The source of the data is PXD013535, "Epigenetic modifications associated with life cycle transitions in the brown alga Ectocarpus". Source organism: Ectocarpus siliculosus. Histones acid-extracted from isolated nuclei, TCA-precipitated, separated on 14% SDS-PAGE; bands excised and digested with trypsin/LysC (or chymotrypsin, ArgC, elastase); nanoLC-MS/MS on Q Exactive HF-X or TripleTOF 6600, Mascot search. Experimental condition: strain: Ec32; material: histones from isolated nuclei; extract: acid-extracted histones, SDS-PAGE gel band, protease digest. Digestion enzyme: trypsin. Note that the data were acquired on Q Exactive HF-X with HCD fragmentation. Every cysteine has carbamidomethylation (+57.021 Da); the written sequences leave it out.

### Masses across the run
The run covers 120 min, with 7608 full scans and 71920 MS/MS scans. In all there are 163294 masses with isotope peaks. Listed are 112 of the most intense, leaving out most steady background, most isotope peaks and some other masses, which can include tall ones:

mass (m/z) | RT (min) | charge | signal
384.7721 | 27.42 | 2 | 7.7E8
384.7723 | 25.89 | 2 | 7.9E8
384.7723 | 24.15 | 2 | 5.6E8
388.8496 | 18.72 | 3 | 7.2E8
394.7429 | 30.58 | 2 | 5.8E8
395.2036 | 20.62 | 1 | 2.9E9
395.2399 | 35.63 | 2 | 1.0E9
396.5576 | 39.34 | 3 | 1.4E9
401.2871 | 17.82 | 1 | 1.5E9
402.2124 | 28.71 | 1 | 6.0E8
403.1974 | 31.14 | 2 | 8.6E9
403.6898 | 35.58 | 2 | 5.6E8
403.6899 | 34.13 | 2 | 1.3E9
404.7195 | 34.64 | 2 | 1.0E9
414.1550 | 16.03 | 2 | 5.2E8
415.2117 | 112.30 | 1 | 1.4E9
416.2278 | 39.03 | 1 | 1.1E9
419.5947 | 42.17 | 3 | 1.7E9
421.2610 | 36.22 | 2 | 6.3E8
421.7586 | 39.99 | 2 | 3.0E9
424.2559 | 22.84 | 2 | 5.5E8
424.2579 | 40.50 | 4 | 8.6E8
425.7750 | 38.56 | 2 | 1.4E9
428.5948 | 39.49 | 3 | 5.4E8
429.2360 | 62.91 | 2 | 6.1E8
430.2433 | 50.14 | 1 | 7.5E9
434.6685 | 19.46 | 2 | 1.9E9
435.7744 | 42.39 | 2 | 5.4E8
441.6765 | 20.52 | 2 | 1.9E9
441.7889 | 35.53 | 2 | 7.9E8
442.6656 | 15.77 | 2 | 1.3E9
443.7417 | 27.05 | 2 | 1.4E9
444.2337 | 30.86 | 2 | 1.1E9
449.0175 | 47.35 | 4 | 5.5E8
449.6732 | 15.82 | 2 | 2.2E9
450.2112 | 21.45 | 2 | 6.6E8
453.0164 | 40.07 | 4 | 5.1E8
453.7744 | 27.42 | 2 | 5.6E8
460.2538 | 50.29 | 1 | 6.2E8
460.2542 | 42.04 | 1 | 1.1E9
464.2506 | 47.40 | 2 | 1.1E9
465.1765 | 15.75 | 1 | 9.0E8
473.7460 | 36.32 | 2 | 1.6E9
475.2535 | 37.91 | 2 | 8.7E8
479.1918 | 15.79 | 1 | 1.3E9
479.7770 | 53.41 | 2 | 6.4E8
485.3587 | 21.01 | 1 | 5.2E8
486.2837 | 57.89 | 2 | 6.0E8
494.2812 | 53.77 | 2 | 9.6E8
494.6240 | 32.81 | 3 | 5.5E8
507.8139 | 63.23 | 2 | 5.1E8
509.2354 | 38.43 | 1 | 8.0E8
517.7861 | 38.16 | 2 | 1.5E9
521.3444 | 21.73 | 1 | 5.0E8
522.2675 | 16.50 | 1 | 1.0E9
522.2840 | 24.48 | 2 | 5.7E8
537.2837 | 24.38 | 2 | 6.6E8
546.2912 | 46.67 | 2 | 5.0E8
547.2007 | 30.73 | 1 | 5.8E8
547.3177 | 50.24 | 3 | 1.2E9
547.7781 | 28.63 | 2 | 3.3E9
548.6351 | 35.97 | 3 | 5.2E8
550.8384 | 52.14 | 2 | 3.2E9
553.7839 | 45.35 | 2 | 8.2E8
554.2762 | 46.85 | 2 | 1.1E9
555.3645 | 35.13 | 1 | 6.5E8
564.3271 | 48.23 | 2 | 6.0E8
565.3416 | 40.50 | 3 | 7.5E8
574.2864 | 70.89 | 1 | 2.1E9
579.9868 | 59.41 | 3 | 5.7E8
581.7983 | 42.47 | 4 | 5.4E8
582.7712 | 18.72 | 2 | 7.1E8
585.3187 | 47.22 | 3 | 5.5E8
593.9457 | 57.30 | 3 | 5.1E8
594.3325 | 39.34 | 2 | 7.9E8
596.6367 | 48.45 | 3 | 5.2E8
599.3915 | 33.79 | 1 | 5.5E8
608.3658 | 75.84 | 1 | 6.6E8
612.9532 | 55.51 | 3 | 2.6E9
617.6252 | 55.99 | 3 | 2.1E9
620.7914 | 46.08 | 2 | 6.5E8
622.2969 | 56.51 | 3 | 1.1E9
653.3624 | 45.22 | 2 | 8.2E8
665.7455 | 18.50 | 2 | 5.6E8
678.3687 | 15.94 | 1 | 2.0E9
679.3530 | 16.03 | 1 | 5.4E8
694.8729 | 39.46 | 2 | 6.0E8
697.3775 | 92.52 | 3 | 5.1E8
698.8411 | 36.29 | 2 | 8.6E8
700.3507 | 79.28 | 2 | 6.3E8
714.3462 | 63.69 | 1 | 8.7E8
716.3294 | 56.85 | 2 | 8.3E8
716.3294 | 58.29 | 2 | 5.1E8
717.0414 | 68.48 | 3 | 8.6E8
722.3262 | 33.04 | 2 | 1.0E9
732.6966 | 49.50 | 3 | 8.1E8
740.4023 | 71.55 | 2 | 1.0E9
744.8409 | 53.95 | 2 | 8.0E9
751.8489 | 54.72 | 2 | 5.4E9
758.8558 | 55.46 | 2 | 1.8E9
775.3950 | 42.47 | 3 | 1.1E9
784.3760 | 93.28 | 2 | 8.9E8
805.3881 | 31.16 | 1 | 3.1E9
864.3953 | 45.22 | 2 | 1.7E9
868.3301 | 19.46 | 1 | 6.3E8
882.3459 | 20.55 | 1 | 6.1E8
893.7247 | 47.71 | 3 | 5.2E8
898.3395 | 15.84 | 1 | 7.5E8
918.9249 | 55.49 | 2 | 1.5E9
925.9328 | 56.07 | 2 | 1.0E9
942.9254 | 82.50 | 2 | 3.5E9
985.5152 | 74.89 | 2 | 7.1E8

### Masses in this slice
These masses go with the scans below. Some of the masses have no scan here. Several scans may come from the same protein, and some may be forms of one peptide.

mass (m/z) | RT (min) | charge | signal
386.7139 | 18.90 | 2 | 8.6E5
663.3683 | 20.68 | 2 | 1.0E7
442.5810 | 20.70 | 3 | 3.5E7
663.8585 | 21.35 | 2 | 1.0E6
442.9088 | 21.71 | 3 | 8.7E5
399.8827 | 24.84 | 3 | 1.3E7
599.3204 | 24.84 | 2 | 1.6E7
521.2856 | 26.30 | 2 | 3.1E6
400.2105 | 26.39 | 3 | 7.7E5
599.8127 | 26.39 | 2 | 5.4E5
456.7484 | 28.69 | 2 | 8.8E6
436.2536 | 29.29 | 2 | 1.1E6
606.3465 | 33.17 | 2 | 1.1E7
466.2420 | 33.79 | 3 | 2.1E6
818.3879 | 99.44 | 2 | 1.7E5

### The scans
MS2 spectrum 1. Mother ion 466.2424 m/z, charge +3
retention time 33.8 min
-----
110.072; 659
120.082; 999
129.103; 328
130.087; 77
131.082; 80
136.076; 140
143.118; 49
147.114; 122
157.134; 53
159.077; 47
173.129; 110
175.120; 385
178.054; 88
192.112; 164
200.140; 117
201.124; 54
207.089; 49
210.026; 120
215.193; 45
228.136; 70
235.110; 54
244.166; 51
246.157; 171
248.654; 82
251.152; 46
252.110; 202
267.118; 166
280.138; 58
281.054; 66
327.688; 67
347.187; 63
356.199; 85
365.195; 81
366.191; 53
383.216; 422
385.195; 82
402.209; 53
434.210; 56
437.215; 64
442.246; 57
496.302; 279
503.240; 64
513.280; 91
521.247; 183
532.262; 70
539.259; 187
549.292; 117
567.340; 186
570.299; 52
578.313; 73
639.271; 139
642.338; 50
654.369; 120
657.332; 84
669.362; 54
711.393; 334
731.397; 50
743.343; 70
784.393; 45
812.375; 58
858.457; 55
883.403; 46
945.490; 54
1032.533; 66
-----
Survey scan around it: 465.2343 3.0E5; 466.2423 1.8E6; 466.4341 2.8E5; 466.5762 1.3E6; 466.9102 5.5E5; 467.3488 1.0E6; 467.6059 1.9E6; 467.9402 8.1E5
Fragment annotation: 175.120 y1, 246.157 y2, 383.216 y3, 192.112 y3++, 496.302 y4, 248.654 y4++, 567.340 y5, 654.369 y6, 327.688 y6++, 711.393 y7, 356.199 y7++, 858.457 y8, 945.490 y9, 1032.533 y10, 252.110 b2, 365.195 b3, 539.259 b5, 743.343 b7, 366.191 y3-NH3, 347.187 b3-H2O, 434.210 b4-H2O, 521.247 b5-H2O, 812.375 b8-H2O, 883.403 b9-H2O, 131.082 SA-CO internal, 159.077 SA internal, 173.129 LS-CO internal, 200.140 NL-CO internal, 201.124 LS internal, 228.136 NL internal, 235.110 SF internal, 251.152 LH internal, 110.072 imm. H, 120.082 imm. F
Potential peptides: {"HNLSSFGSALHAR": 0.99}
From: 1-phosphatidylinositol 4-kinase (Esi_0086_0041, D7G7Z0)

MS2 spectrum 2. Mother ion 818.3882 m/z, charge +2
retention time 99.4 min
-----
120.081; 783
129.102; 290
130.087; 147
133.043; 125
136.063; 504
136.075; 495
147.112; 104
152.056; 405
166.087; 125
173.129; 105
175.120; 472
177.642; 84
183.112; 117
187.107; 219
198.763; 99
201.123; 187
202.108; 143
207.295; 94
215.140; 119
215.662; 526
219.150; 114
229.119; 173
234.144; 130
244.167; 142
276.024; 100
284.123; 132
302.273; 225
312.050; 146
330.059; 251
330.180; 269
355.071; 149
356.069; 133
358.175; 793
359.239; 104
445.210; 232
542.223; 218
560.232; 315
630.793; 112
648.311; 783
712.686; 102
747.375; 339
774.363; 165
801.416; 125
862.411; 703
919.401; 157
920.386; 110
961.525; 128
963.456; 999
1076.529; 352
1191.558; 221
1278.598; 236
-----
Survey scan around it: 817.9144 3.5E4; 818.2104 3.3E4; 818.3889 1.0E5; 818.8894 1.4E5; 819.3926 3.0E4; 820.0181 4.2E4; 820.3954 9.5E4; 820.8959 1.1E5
Fragment annotation: 175.120 y1, 359.239 y3, 648.311 y5, 747.375 y6, 862.411 y7, 963.456 y8, 1076.529 y9, 1191.558 y10, 1278.598 y11, 358.175 b3, 445.210 b4, 560.232 b5, 774.363 b7, 630.793 y11-H2O++, 542.223 b5-H2O, 330.180 a3, 187.107 VS internal, 201.123 DL-CO internal, 215.140 LT internal, 229.119 DL internal, 120.081 imm. F, 133.043 imm. C(cam)
Potential peptides: {"(-17.03)-QFVSDLTDVCEALR": 0.99}
From: 1-phosphatidylinositol 4-kinase (Esi_0086_0041, D7G7Z0)

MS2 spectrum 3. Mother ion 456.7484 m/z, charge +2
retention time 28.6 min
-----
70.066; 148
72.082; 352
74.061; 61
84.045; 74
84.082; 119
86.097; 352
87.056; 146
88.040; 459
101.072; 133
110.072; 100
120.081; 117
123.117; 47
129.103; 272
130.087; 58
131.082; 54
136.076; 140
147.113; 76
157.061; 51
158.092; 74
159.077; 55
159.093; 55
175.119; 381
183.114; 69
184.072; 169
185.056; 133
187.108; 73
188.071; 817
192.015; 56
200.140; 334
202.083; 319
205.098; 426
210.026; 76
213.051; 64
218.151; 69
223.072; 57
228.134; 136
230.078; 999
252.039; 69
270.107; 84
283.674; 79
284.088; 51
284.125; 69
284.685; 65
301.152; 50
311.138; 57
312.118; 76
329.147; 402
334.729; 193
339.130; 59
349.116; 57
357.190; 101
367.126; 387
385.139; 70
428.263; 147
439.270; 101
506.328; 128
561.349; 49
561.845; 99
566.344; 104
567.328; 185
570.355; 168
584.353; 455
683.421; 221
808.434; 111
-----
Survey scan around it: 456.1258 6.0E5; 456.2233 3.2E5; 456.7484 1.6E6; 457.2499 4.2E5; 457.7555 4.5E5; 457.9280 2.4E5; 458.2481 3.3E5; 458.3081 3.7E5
Fragment annotation: 175.119 y1, 584.353 y5, 683.421 y6, 230.078 b2, 329.147 b3, 158.092 y1-NH3, 439.270 y4-NH3, 567.328 y5-NH3, 213.051 b2-NH3, 311.138 b3-H2O, 312.118 b3-NH3, 87.056 a1, 202.083 a2, 301.152 a3, 200.140 VQ-CO internal, 228.134 VQ internal, 70.066 imm. P, 72.082 imm. V, 84.045 imm. Q-NH3, 86.097 imm. L/I, 88.040 imm. D, 101.072 imm. Q
Potential peptides: {"NDVQPALR": 0.90}
From: Uncharacterized protein (Esi_0079_0073, D7G6P4)

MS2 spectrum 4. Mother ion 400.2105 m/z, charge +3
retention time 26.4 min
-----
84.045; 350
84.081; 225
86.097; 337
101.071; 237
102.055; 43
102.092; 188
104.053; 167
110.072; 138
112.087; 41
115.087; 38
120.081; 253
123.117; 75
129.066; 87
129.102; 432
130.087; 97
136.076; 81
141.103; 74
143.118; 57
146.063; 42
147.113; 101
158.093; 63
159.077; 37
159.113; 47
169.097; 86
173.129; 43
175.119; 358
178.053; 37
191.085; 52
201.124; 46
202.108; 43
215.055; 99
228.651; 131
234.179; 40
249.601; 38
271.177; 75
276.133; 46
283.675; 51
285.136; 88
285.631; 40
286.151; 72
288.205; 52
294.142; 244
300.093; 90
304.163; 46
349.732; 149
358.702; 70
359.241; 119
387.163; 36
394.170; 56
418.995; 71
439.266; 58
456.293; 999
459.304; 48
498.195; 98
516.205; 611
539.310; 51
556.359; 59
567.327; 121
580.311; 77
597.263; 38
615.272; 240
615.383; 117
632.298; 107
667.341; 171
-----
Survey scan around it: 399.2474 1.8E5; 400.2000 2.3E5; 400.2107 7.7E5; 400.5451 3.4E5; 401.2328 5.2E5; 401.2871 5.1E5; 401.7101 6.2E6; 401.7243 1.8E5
Compared with scan 3, the neutral mass is about 286.13 Da heavier. Recurring here: scan 3's y1. Moved by the same mass: scan 3's b2 to 516.205 (b4 here), b3 to 615.272 (b5 here).
Fragment annotation: 175.119 y1, 288.205 y2, 359.241 y3, 456.293 y4, 228.651 y4++, 286.151 b2, 516.205 b4, 615.272 b5, 158.093 y1-NH3, 271.177 y2-NH3, 439.266 y4-NH3, 567.327 y5-NH3, 498.195 b4-H2O, 249.601 b4-H2O++, 597.263 b5-H2O, 102.055 a1, 141.103 PA-CO internal, 169.097 PA internal, 387.163 RN(+0.98)D internal, 84.045 imm. E-H2O, 86.097 imm. L/I, 101.071 imm. Q, 112.087 imm. R-NH3
Potential peptides: {"ERN(+0.98)DVQPALR": 0.98}
From: Uncharacterized protein (Esi_0079_0073, D7G6P4)

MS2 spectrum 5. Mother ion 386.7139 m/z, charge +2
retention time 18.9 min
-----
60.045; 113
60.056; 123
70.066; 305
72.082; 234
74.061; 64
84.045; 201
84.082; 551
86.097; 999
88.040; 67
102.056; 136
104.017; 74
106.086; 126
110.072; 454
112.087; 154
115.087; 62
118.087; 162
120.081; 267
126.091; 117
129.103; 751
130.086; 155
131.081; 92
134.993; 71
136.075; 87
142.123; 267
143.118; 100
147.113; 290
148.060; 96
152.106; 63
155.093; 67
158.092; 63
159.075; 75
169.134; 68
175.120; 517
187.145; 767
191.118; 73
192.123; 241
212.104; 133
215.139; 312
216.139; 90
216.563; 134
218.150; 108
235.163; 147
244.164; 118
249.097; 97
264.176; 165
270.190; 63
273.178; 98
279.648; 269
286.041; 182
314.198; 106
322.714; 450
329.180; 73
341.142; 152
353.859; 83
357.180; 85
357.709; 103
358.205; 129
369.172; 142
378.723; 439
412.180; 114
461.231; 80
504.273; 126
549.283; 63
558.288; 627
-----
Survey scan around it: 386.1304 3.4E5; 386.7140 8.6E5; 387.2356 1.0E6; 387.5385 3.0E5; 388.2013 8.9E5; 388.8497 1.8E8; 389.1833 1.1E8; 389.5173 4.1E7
Fragment annotation: 147.113 y1, 218.150 y2, 461.231 y4, 558.288 y5, 279.648 y5++, 215.139 b2, 129.103 y1-H2O, 130.086 y1-NH3, 329.180 y3-H2O, 187.145 a2, 412.180 PNEA internal, 70.066 imm. P, 74.061 imm. T, 84.045 imm. E-H2O, 84.082 imm. K-NH3, 86.097 imm. L/I, 102.056 imm. E
Potential peptides: {"ITPNEAK": 0.90}
From: 1-phosphatidylinositol 4-kinase (Esi_0086_0041, D7G7Z0)

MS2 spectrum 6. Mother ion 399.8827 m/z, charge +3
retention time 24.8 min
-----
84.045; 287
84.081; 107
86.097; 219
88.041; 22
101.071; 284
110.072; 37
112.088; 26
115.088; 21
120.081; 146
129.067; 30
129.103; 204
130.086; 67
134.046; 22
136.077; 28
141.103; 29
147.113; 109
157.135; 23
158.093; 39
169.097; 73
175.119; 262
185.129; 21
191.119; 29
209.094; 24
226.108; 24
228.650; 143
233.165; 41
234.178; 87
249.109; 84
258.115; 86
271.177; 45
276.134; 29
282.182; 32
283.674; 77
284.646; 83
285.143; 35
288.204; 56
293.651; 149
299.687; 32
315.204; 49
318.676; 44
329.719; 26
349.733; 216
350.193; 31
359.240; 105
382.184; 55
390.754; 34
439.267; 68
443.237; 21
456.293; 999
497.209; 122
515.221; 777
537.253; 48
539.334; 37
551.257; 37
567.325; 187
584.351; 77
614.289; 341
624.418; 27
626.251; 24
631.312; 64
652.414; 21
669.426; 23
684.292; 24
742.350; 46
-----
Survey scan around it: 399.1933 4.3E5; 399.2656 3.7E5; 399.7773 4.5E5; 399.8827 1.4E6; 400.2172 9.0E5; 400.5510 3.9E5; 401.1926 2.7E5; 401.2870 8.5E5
Compared with scan 4, this peptide measures about 0.98 Da lighter. The peaks in common include that scan's y1, y2, y3, y4 and y4++. Shifted by that mass: that scan's b4 to 515.221, b5 to 614.289.
Fragment annotation: 175.119 y1, 288.204 y2, 359.240 y3, 456.293 y4, 228.650 y4++, 584.351 y5, 515.221 b4, 258.115 b4++, 614.289 b5, 742.350 b6, 158.093 y1-NH3, 271.177 y2-NH3, 439.267 y4-NH3, 567.325 y5-NH3, 382.184 b3-H2O, 497.209 b4-H2O, 249.109 b4-H2O++, 141.103 PA-CO internal, 157.135 AL-CO internal, 169.097 PA internal, 185.129 AL internal, 282.182 PAL internal, 84.045 imm. E-H2O, 86.097 imm. L/I, 88.041 imm. D, 101.071 imm. Q, 112.088 imm. R-NH3
Potential peptides: {"ERNDVQPALR": 0.99}
From: Uncharacterized protein (Esi_0079_0073, D7G6P4)

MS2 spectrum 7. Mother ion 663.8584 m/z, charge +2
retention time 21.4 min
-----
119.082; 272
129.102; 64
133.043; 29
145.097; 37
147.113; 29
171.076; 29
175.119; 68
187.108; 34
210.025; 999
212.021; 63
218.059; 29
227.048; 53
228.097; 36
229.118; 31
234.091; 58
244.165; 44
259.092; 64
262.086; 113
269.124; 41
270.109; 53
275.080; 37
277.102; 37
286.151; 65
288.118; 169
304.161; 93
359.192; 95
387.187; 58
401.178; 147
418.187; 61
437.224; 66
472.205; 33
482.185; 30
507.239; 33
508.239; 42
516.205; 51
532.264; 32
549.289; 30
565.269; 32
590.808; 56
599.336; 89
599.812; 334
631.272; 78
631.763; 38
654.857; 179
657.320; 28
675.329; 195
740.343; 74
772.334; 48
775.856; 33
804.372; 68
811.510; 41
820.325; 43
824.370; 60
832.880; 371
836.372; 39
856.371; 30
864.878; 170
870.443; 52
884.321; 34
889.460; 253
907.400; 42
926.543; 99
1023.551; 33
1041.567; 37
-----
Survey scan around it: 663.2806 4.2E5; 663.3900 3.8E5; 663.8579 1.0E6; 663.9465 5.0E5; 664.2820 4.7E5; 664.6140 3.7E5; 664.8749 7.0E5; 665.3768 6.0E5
Fragment annotation: 147.113 y1, 811.510 y7, 926.543 y8, 1041.567 y9, 599.336 y10++, 286.151 b2, 401.178 b3, 516.205 b4, 590.808 b10++, 129.102 y1-H2O, 1023.551 y9-H2O, 269.124 b2-NH3, 654.857 p-H2O++
Potential peptides: {"ERN(+0.98)DVQPALRK": 0.40}
From: Uncharacterized protein (Esi_0079_0073, D7G6P4), if the peptide is right

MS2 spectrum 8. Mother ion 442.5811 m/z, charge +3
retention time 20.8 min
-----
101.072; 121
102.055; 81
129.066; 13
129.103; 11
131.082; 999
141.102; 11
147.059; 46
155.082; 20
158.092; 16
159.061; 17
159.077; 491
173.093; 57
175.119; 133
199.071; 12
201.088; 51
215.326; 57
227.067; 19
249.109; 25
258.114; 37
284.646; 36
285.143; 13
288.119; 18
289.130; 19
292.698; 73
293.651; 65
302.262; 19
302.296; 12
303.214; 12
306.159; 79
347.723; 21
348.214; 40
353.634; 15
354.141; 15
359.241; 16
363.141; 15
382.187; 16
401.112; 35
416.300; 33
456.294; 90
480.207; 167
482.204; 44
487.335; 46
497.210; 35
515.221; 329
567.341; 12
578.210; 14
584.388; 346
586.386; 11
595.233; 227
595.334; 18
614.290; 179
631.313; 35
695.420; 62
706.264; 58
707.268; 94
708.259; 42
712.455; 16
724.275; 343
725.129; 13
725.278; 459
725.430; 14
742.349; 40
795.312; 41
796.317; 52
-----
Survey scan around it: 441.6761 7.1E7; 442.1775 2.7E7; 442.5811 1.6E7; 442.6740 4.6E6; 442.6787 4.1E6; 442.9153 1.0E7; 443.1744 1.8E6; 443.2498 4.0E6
Relative to scan 6, the neutral mass is about 128.10 Da heavier. Shared peaks include that scan's b4, b4++, b5 and b6. Moved by the same mass, divided by the ion's charge: scan 6's y1 to 303.214 (y2 here), y2 to 416.300 (y3 here), y3 to 487.335 (y4 here), y4 to 584.388 (y5 here), y4++ to 292.698 (y5++ here).
Fragment annotation: 303.214 y2, 416.300 y3, 487.335 y4, 584.388 y5, 292.698 y5++, 515.221 b4, 258.114 b4++, 614.290 b5, 742.349 b6, 129.103 y1-H2O, 695.420 y6-NH3, 348.214 y6-NH3++, 382.187 b3-H2O, 497.210 b4-H2O, 249.109 b4-H2O++, 102.055 a1, 101.072 imm. Q
Potential peptides: {"ERNDVQPALRK": 0.99}
From: Uncharacterized protein (Esi_0079_0073, D7G6P4)

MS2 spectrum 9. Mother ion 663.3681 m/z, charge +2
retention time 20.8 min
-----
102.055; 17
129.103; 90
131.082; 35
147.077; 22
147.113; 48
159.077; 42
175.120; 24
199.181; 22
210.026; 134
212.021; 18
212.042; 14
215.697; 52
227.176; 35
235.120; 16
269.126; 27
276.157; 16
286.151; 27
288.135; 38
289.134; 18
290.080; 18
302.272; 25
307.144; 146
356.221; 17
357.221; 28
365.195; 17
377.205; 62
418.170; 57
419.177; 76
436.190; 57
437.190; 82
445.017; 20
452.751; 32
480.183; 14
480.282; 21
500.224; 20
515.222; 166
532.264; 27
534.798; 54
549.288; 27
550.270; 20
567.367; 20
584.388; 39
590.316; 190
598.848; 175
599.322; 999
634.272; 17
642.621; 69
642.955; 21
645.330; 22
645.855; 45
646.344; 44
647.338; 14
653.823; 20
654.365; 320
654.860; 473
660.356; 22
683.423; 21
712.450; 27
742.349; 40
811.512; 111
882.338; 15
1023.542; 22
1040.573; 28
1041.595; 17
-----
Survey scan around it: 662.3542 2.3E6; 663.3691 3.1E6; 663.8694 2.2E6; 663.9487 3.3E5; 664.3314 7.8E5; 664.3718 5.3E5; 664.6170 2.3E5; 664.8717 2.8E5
The same neutral mass as scan 8, at another charge and at about the same time. The peaks in common include scan 8's b4, b6 and y5.
Fragment annotation: 147.113 y1, 584.388 y5, 712.450 y6, 811.512 y7, 598.848 y10++, 286.151 b2, 515.222 b4, 742.349 b6, 590.316 b10++, 129.103 y1-H2O, 567.367 y5-NH3, 269.126 b2-NH3, 102.055 a1, 654.365 p-H2O++, 654.860 p-NH3++
Potential peptides: {"ERNDVQPALRK": 0.99}
From: Uncharacterized protein (Esi_0079_0073, D7G6P4)

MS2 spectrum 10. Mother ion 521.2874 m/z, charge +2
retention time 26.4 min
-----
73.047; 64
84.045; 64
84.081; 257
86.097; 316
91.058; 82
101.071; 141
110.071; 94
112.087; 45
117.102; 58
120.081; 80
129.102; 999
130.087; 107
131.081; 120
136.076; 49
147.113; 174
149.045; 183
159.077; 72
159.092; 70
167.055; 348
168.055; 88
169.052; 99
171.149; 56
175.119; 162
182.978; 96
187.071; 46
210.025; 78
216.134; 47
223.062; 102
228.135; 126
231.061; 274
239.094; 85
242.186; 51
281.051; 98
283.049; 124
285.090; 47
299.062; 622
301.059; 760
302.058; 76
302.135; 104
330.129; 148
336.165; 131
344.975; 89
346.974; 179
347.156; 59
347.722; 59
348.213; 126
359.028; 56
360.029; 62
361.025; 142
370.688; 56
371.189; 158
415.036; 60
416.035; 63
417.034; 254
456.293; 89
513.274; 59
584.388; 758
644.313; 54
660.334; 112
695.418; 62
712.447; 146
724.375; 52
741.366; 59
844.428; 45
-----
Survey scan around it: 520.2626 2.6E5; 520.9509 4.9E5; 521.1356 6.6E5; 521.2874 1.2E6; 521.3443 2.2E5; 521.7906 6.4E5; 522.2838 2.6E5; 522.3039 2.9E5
Relative to scan 8, the neutral mass is about 284.16 Da lighter. The peaks in common include that scan's y5. Shifted by that mass: scan 8's b4 to 231.061 (b2 here), b5 to 330.129 (b3 here).
Fragment annotation: 147.113 y1, 584.388 y5, 712.447 y6, 231.061 b2, 330.129 b3, 129.102 y1-H2O, 130.087 y1-NH3, 695.418 y6-NH3, 348.213 y6-NH3++, 302.135 a3, 84.045 imm. Q-NH3, 84.081 imm. K-NH3, 86.097 imm. L/I, 101.071 imm. Q, 112.087 imm. R-NH3
Potential peptides: {"N(+0.98)DVQPALRK": 0.98}
From: Uncharacterized protein (Esi_0079_0073, D7G6P4)

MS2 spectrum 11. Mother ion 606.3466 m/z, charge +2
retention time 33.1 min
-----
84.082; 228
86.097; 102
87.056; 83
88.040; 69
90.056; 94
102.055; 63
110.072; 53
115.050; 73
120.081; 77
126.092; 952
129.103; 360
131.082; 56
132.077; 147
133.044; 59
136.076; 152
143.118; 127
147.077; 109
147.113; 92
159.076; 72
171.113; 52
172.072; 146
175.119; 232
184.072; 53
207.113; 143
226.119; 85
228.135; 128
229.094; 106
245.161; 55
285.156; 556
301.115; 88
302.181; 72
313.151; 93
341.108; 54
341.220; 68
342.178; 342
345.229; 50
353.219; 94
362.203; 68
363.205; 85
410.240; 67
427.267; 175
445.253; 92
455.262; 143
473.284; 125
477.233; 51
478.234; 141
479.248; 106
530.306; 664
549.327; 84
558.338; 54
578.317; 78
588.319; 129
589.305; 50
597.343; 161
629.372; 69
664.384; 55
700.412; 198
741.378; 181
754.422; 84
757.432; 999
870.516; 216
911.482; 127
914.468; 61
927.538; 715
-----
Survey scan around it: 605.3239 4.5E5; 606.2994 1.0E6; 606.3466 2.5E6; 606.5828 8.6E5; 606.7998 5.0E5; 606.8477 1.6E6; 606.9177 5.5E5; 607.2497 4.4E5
Fragment annotation: 147.113 y1, 870.516 y10, 927.538 y11, 228.135 b3, 285.156 b4, 342.178 b5, 129.103 y1-H2O, 597.343 p-H2O++, 172.072 GGG internal, 229.094 GGGG internal, 84.082 imm. K-NH3
Potential peptides: {"AGVGGGGKAGGAKPK": 0.30, "PIMIAGGLGNIR": 0.20}
Different peptides fit this precursor.
From: 1-phosphatidylinositol 4-kinase (Esi_0086_0041, D7G7Z0), if the peptide is right

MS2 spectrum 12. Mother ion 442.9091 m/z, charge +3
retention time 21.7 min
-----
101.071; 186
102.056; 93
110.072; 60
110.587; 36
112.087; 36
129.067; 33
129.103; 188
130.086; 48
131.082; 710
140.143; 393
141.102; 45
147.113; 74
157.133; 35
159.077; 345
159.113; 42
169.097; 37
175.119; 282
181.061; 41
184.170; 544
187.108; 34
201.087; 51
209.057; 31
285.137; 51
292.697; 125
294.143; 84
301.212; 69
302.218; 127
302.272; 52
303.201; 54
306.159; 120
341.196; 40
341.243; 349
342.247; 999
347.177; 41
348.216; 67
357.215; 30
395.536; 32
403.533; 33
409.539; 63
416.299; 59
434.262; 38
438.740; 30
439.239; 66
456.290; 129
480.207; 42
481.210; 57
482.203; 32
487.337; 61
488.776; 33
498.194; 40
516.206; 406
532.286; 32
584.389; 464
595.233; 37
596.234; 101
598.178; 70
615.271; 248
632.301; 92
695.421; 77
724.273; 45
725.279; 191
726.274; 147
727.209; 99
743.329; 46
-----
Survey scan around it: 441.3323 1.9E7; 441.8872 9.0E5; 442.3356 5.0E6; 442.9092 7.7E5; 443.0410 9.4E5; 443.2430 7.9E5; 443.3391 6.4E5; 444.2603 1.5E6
Against scan 9, the neutral mass is about 0.98 Da heavier. Recurring here: that scan's y1 and y5. Moved by the same mass: that scan's b4 to 516.206, b6 to 743.329.
Fragment annotation: 147.113 y1, 416.299 y3, 487.337 y4, 584.389 y5, 292.697 y5++, 516.206 b4, 615.271 b5, 743.329 b6, 129.103 y1-H2O, 130.086 y1-NH3, 695.421 y6-NH3, 348.216 y6-NH3++, 498.194 b4-H2O, 102.056 a1, 101.071 imm. Q, 112.087 imm. R-NH3
Potential peptides: {"ERN(+0.98)DVQPALRK": 0.95}
From: Uncharacterized protein (Esi_0079_0073, D7G6P4)

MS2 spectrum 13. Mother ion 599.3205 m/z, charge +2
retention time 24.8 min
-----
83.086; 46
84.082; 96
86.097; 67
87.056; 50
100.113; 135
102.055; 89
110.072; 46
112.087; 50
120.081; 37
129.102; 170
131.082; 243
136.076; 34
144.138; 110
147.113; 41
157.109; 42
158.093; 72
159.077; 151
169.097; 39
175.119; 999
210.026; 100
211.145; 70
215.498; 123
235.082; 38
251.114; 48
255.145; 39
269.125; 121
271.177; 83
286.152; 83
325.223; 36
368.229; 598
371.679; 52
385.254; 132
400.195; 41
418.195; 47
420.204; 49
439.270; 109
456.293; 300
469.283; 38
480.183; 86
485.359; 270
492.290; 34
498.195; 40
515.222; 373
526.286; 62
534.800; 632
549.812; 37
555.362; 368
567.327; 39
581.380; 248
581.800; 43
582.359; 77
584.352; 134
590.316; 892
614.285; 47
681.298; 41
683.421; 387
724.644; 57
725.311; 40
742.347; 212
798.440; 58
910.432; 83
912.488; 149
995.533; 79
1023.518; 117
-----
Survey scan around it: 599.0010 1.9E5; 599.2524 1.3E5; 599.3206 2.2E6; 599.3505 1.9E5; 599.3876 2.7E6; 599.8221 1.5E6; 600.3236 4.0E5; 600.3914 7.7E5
The same neutral mass as scan 6, at another charge and at about the same time. The peaks in common include that scan's b4, b5, b6, y1, y4 and y5.
Fragment annotation: 175.119 y1, 456.293 y4, 584.352 y5, 683.421 y6, 798.440 y7, 912.488 y8, 534.800 y9++, 286.152 b2, 400.195 b3, 515.222 b4, 614.285 b5, 742.347 b6, 371.679 b6++, 420.204 b7++, 910.432 b8, 1023.518 b9, 157.109 y1-H2O, 158.093 y1-NH3, 271.177 y2-NH3, 439.270 y4-NH3, 567.327 y5-NH3, 526.286 y9-NH3++, 269.125 b2-NH3, 498.195 b4-NH3, 102.055 a1, 995.533 a9, 590.316 p-H2O++, 169.097 PA internal, 86.097 imm. L/I, 87.056 imm. N, 112.087 imm. R-NH3
Potential peptides: {"ERNDVQPALR": 0.99}
From: Uncharacterized protein (Esi_0079_0073, D7G6P4)

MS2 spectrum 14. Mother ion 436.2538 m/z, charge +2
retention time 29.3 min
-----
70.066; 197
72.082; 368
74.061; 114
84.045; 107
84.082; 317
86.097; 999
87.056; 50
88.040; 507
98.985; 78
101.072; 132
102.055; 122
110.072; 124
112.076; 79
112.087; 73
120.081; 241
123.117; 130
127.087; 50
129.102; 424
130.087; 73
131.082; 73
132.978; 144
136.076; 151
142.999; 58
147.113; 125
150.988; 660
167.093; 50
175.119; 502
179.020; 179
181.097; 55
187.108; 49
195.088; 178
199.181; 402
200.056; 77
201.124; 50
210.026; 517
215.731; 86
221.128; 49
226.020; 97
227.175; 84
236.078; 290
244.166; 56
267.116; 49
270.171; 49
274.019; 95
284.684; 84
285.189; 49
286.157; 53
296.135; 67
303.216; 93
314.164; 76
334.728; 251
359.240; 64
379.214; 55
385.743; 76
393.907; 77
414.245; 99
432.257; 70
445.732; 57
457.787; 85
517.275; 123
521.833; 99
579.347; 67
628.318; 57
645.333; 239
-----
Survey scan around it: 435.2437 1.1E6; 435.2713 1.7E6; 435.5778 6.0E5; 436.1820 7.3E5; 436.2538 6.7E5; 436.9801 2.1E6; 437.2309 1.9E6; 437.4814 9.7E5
Fragment annotation: -
Potential peptides: unassigned

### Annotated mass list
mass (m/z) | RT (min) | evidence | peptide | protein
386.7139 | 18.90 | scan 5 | ITPNEAK | 1-phosphatidylinositol 4-kinase (D7G7Z0)
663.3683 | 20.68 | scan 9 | ERNDVQPALRK | Uncharacterized protein (D7G6P4)
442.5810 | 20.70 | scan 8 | ERNDVQPALRK | Uncharacterized protein (D7G6P4)
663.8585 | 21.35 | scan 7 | ERN(+0.98)DVQPALRK (only a guess) | Uncharacterized protein (D7G6P4), if the peptide is right
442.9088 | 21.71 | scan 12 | ERN(+0.98)DVQPALRK | Uncharacterized protein (D7G6P4)
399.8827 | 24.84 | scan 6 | ERNDVQPALR | Uncharacterized protein (D7G6P4)
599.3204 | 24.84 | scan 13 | ERNDVQPALR | Uncharacterized protein (D7G6P4)
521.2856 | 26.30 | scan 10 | N(+0.98)DVQPALRK | Uncharacterized protein (D7G6P4)
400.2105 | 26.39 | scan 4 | ERN(+0.98)DVQPALR | Uncharacterized protein (D7G6P4)
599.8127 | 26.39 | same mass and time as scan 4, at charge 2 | ERN(+0.98)DVQPALR | Uncharacterized protein (D7G6P4)
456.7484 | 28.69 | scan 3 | NDVQPALR | Uncharacterized protein (D7G6P4)
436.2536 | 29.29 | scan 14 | no label | -
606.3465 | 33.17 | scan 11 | AGVGGGGKAGGAKPK (only a guess) | 1-phosphatidylinositol 4-kinase (D7G7Z0), if the peptide is right
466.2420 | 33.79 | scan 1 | HNLSSFGSALHAR | 1-phosphatidylinositol 4-kinase (D7G7Z0)
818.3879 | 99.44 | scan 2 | (-17.03)-QFVSDLTDVCEALR | 1-phosphatidylinositol 4-kinase (D7G7Z0)

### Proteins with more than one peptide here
- Scans 1, 2 and 5: 3 peptides of 1-phosphatidylinositol 4-kinase (Esi_0086_0041, D7G7Z0). These scans cover residues 504-517, 559-565 and 717-729 of its 1233 residues. Scan 11 may belong here too.
- Scans 3, 4, 6, 8, 9, 10, 12 and 13: 4 peptides of Uncharacterized protein (Esi_0079_0073, D7G6P4). These scans cover residues 16-26 of its 94 residues. Scan 7 may belong here too.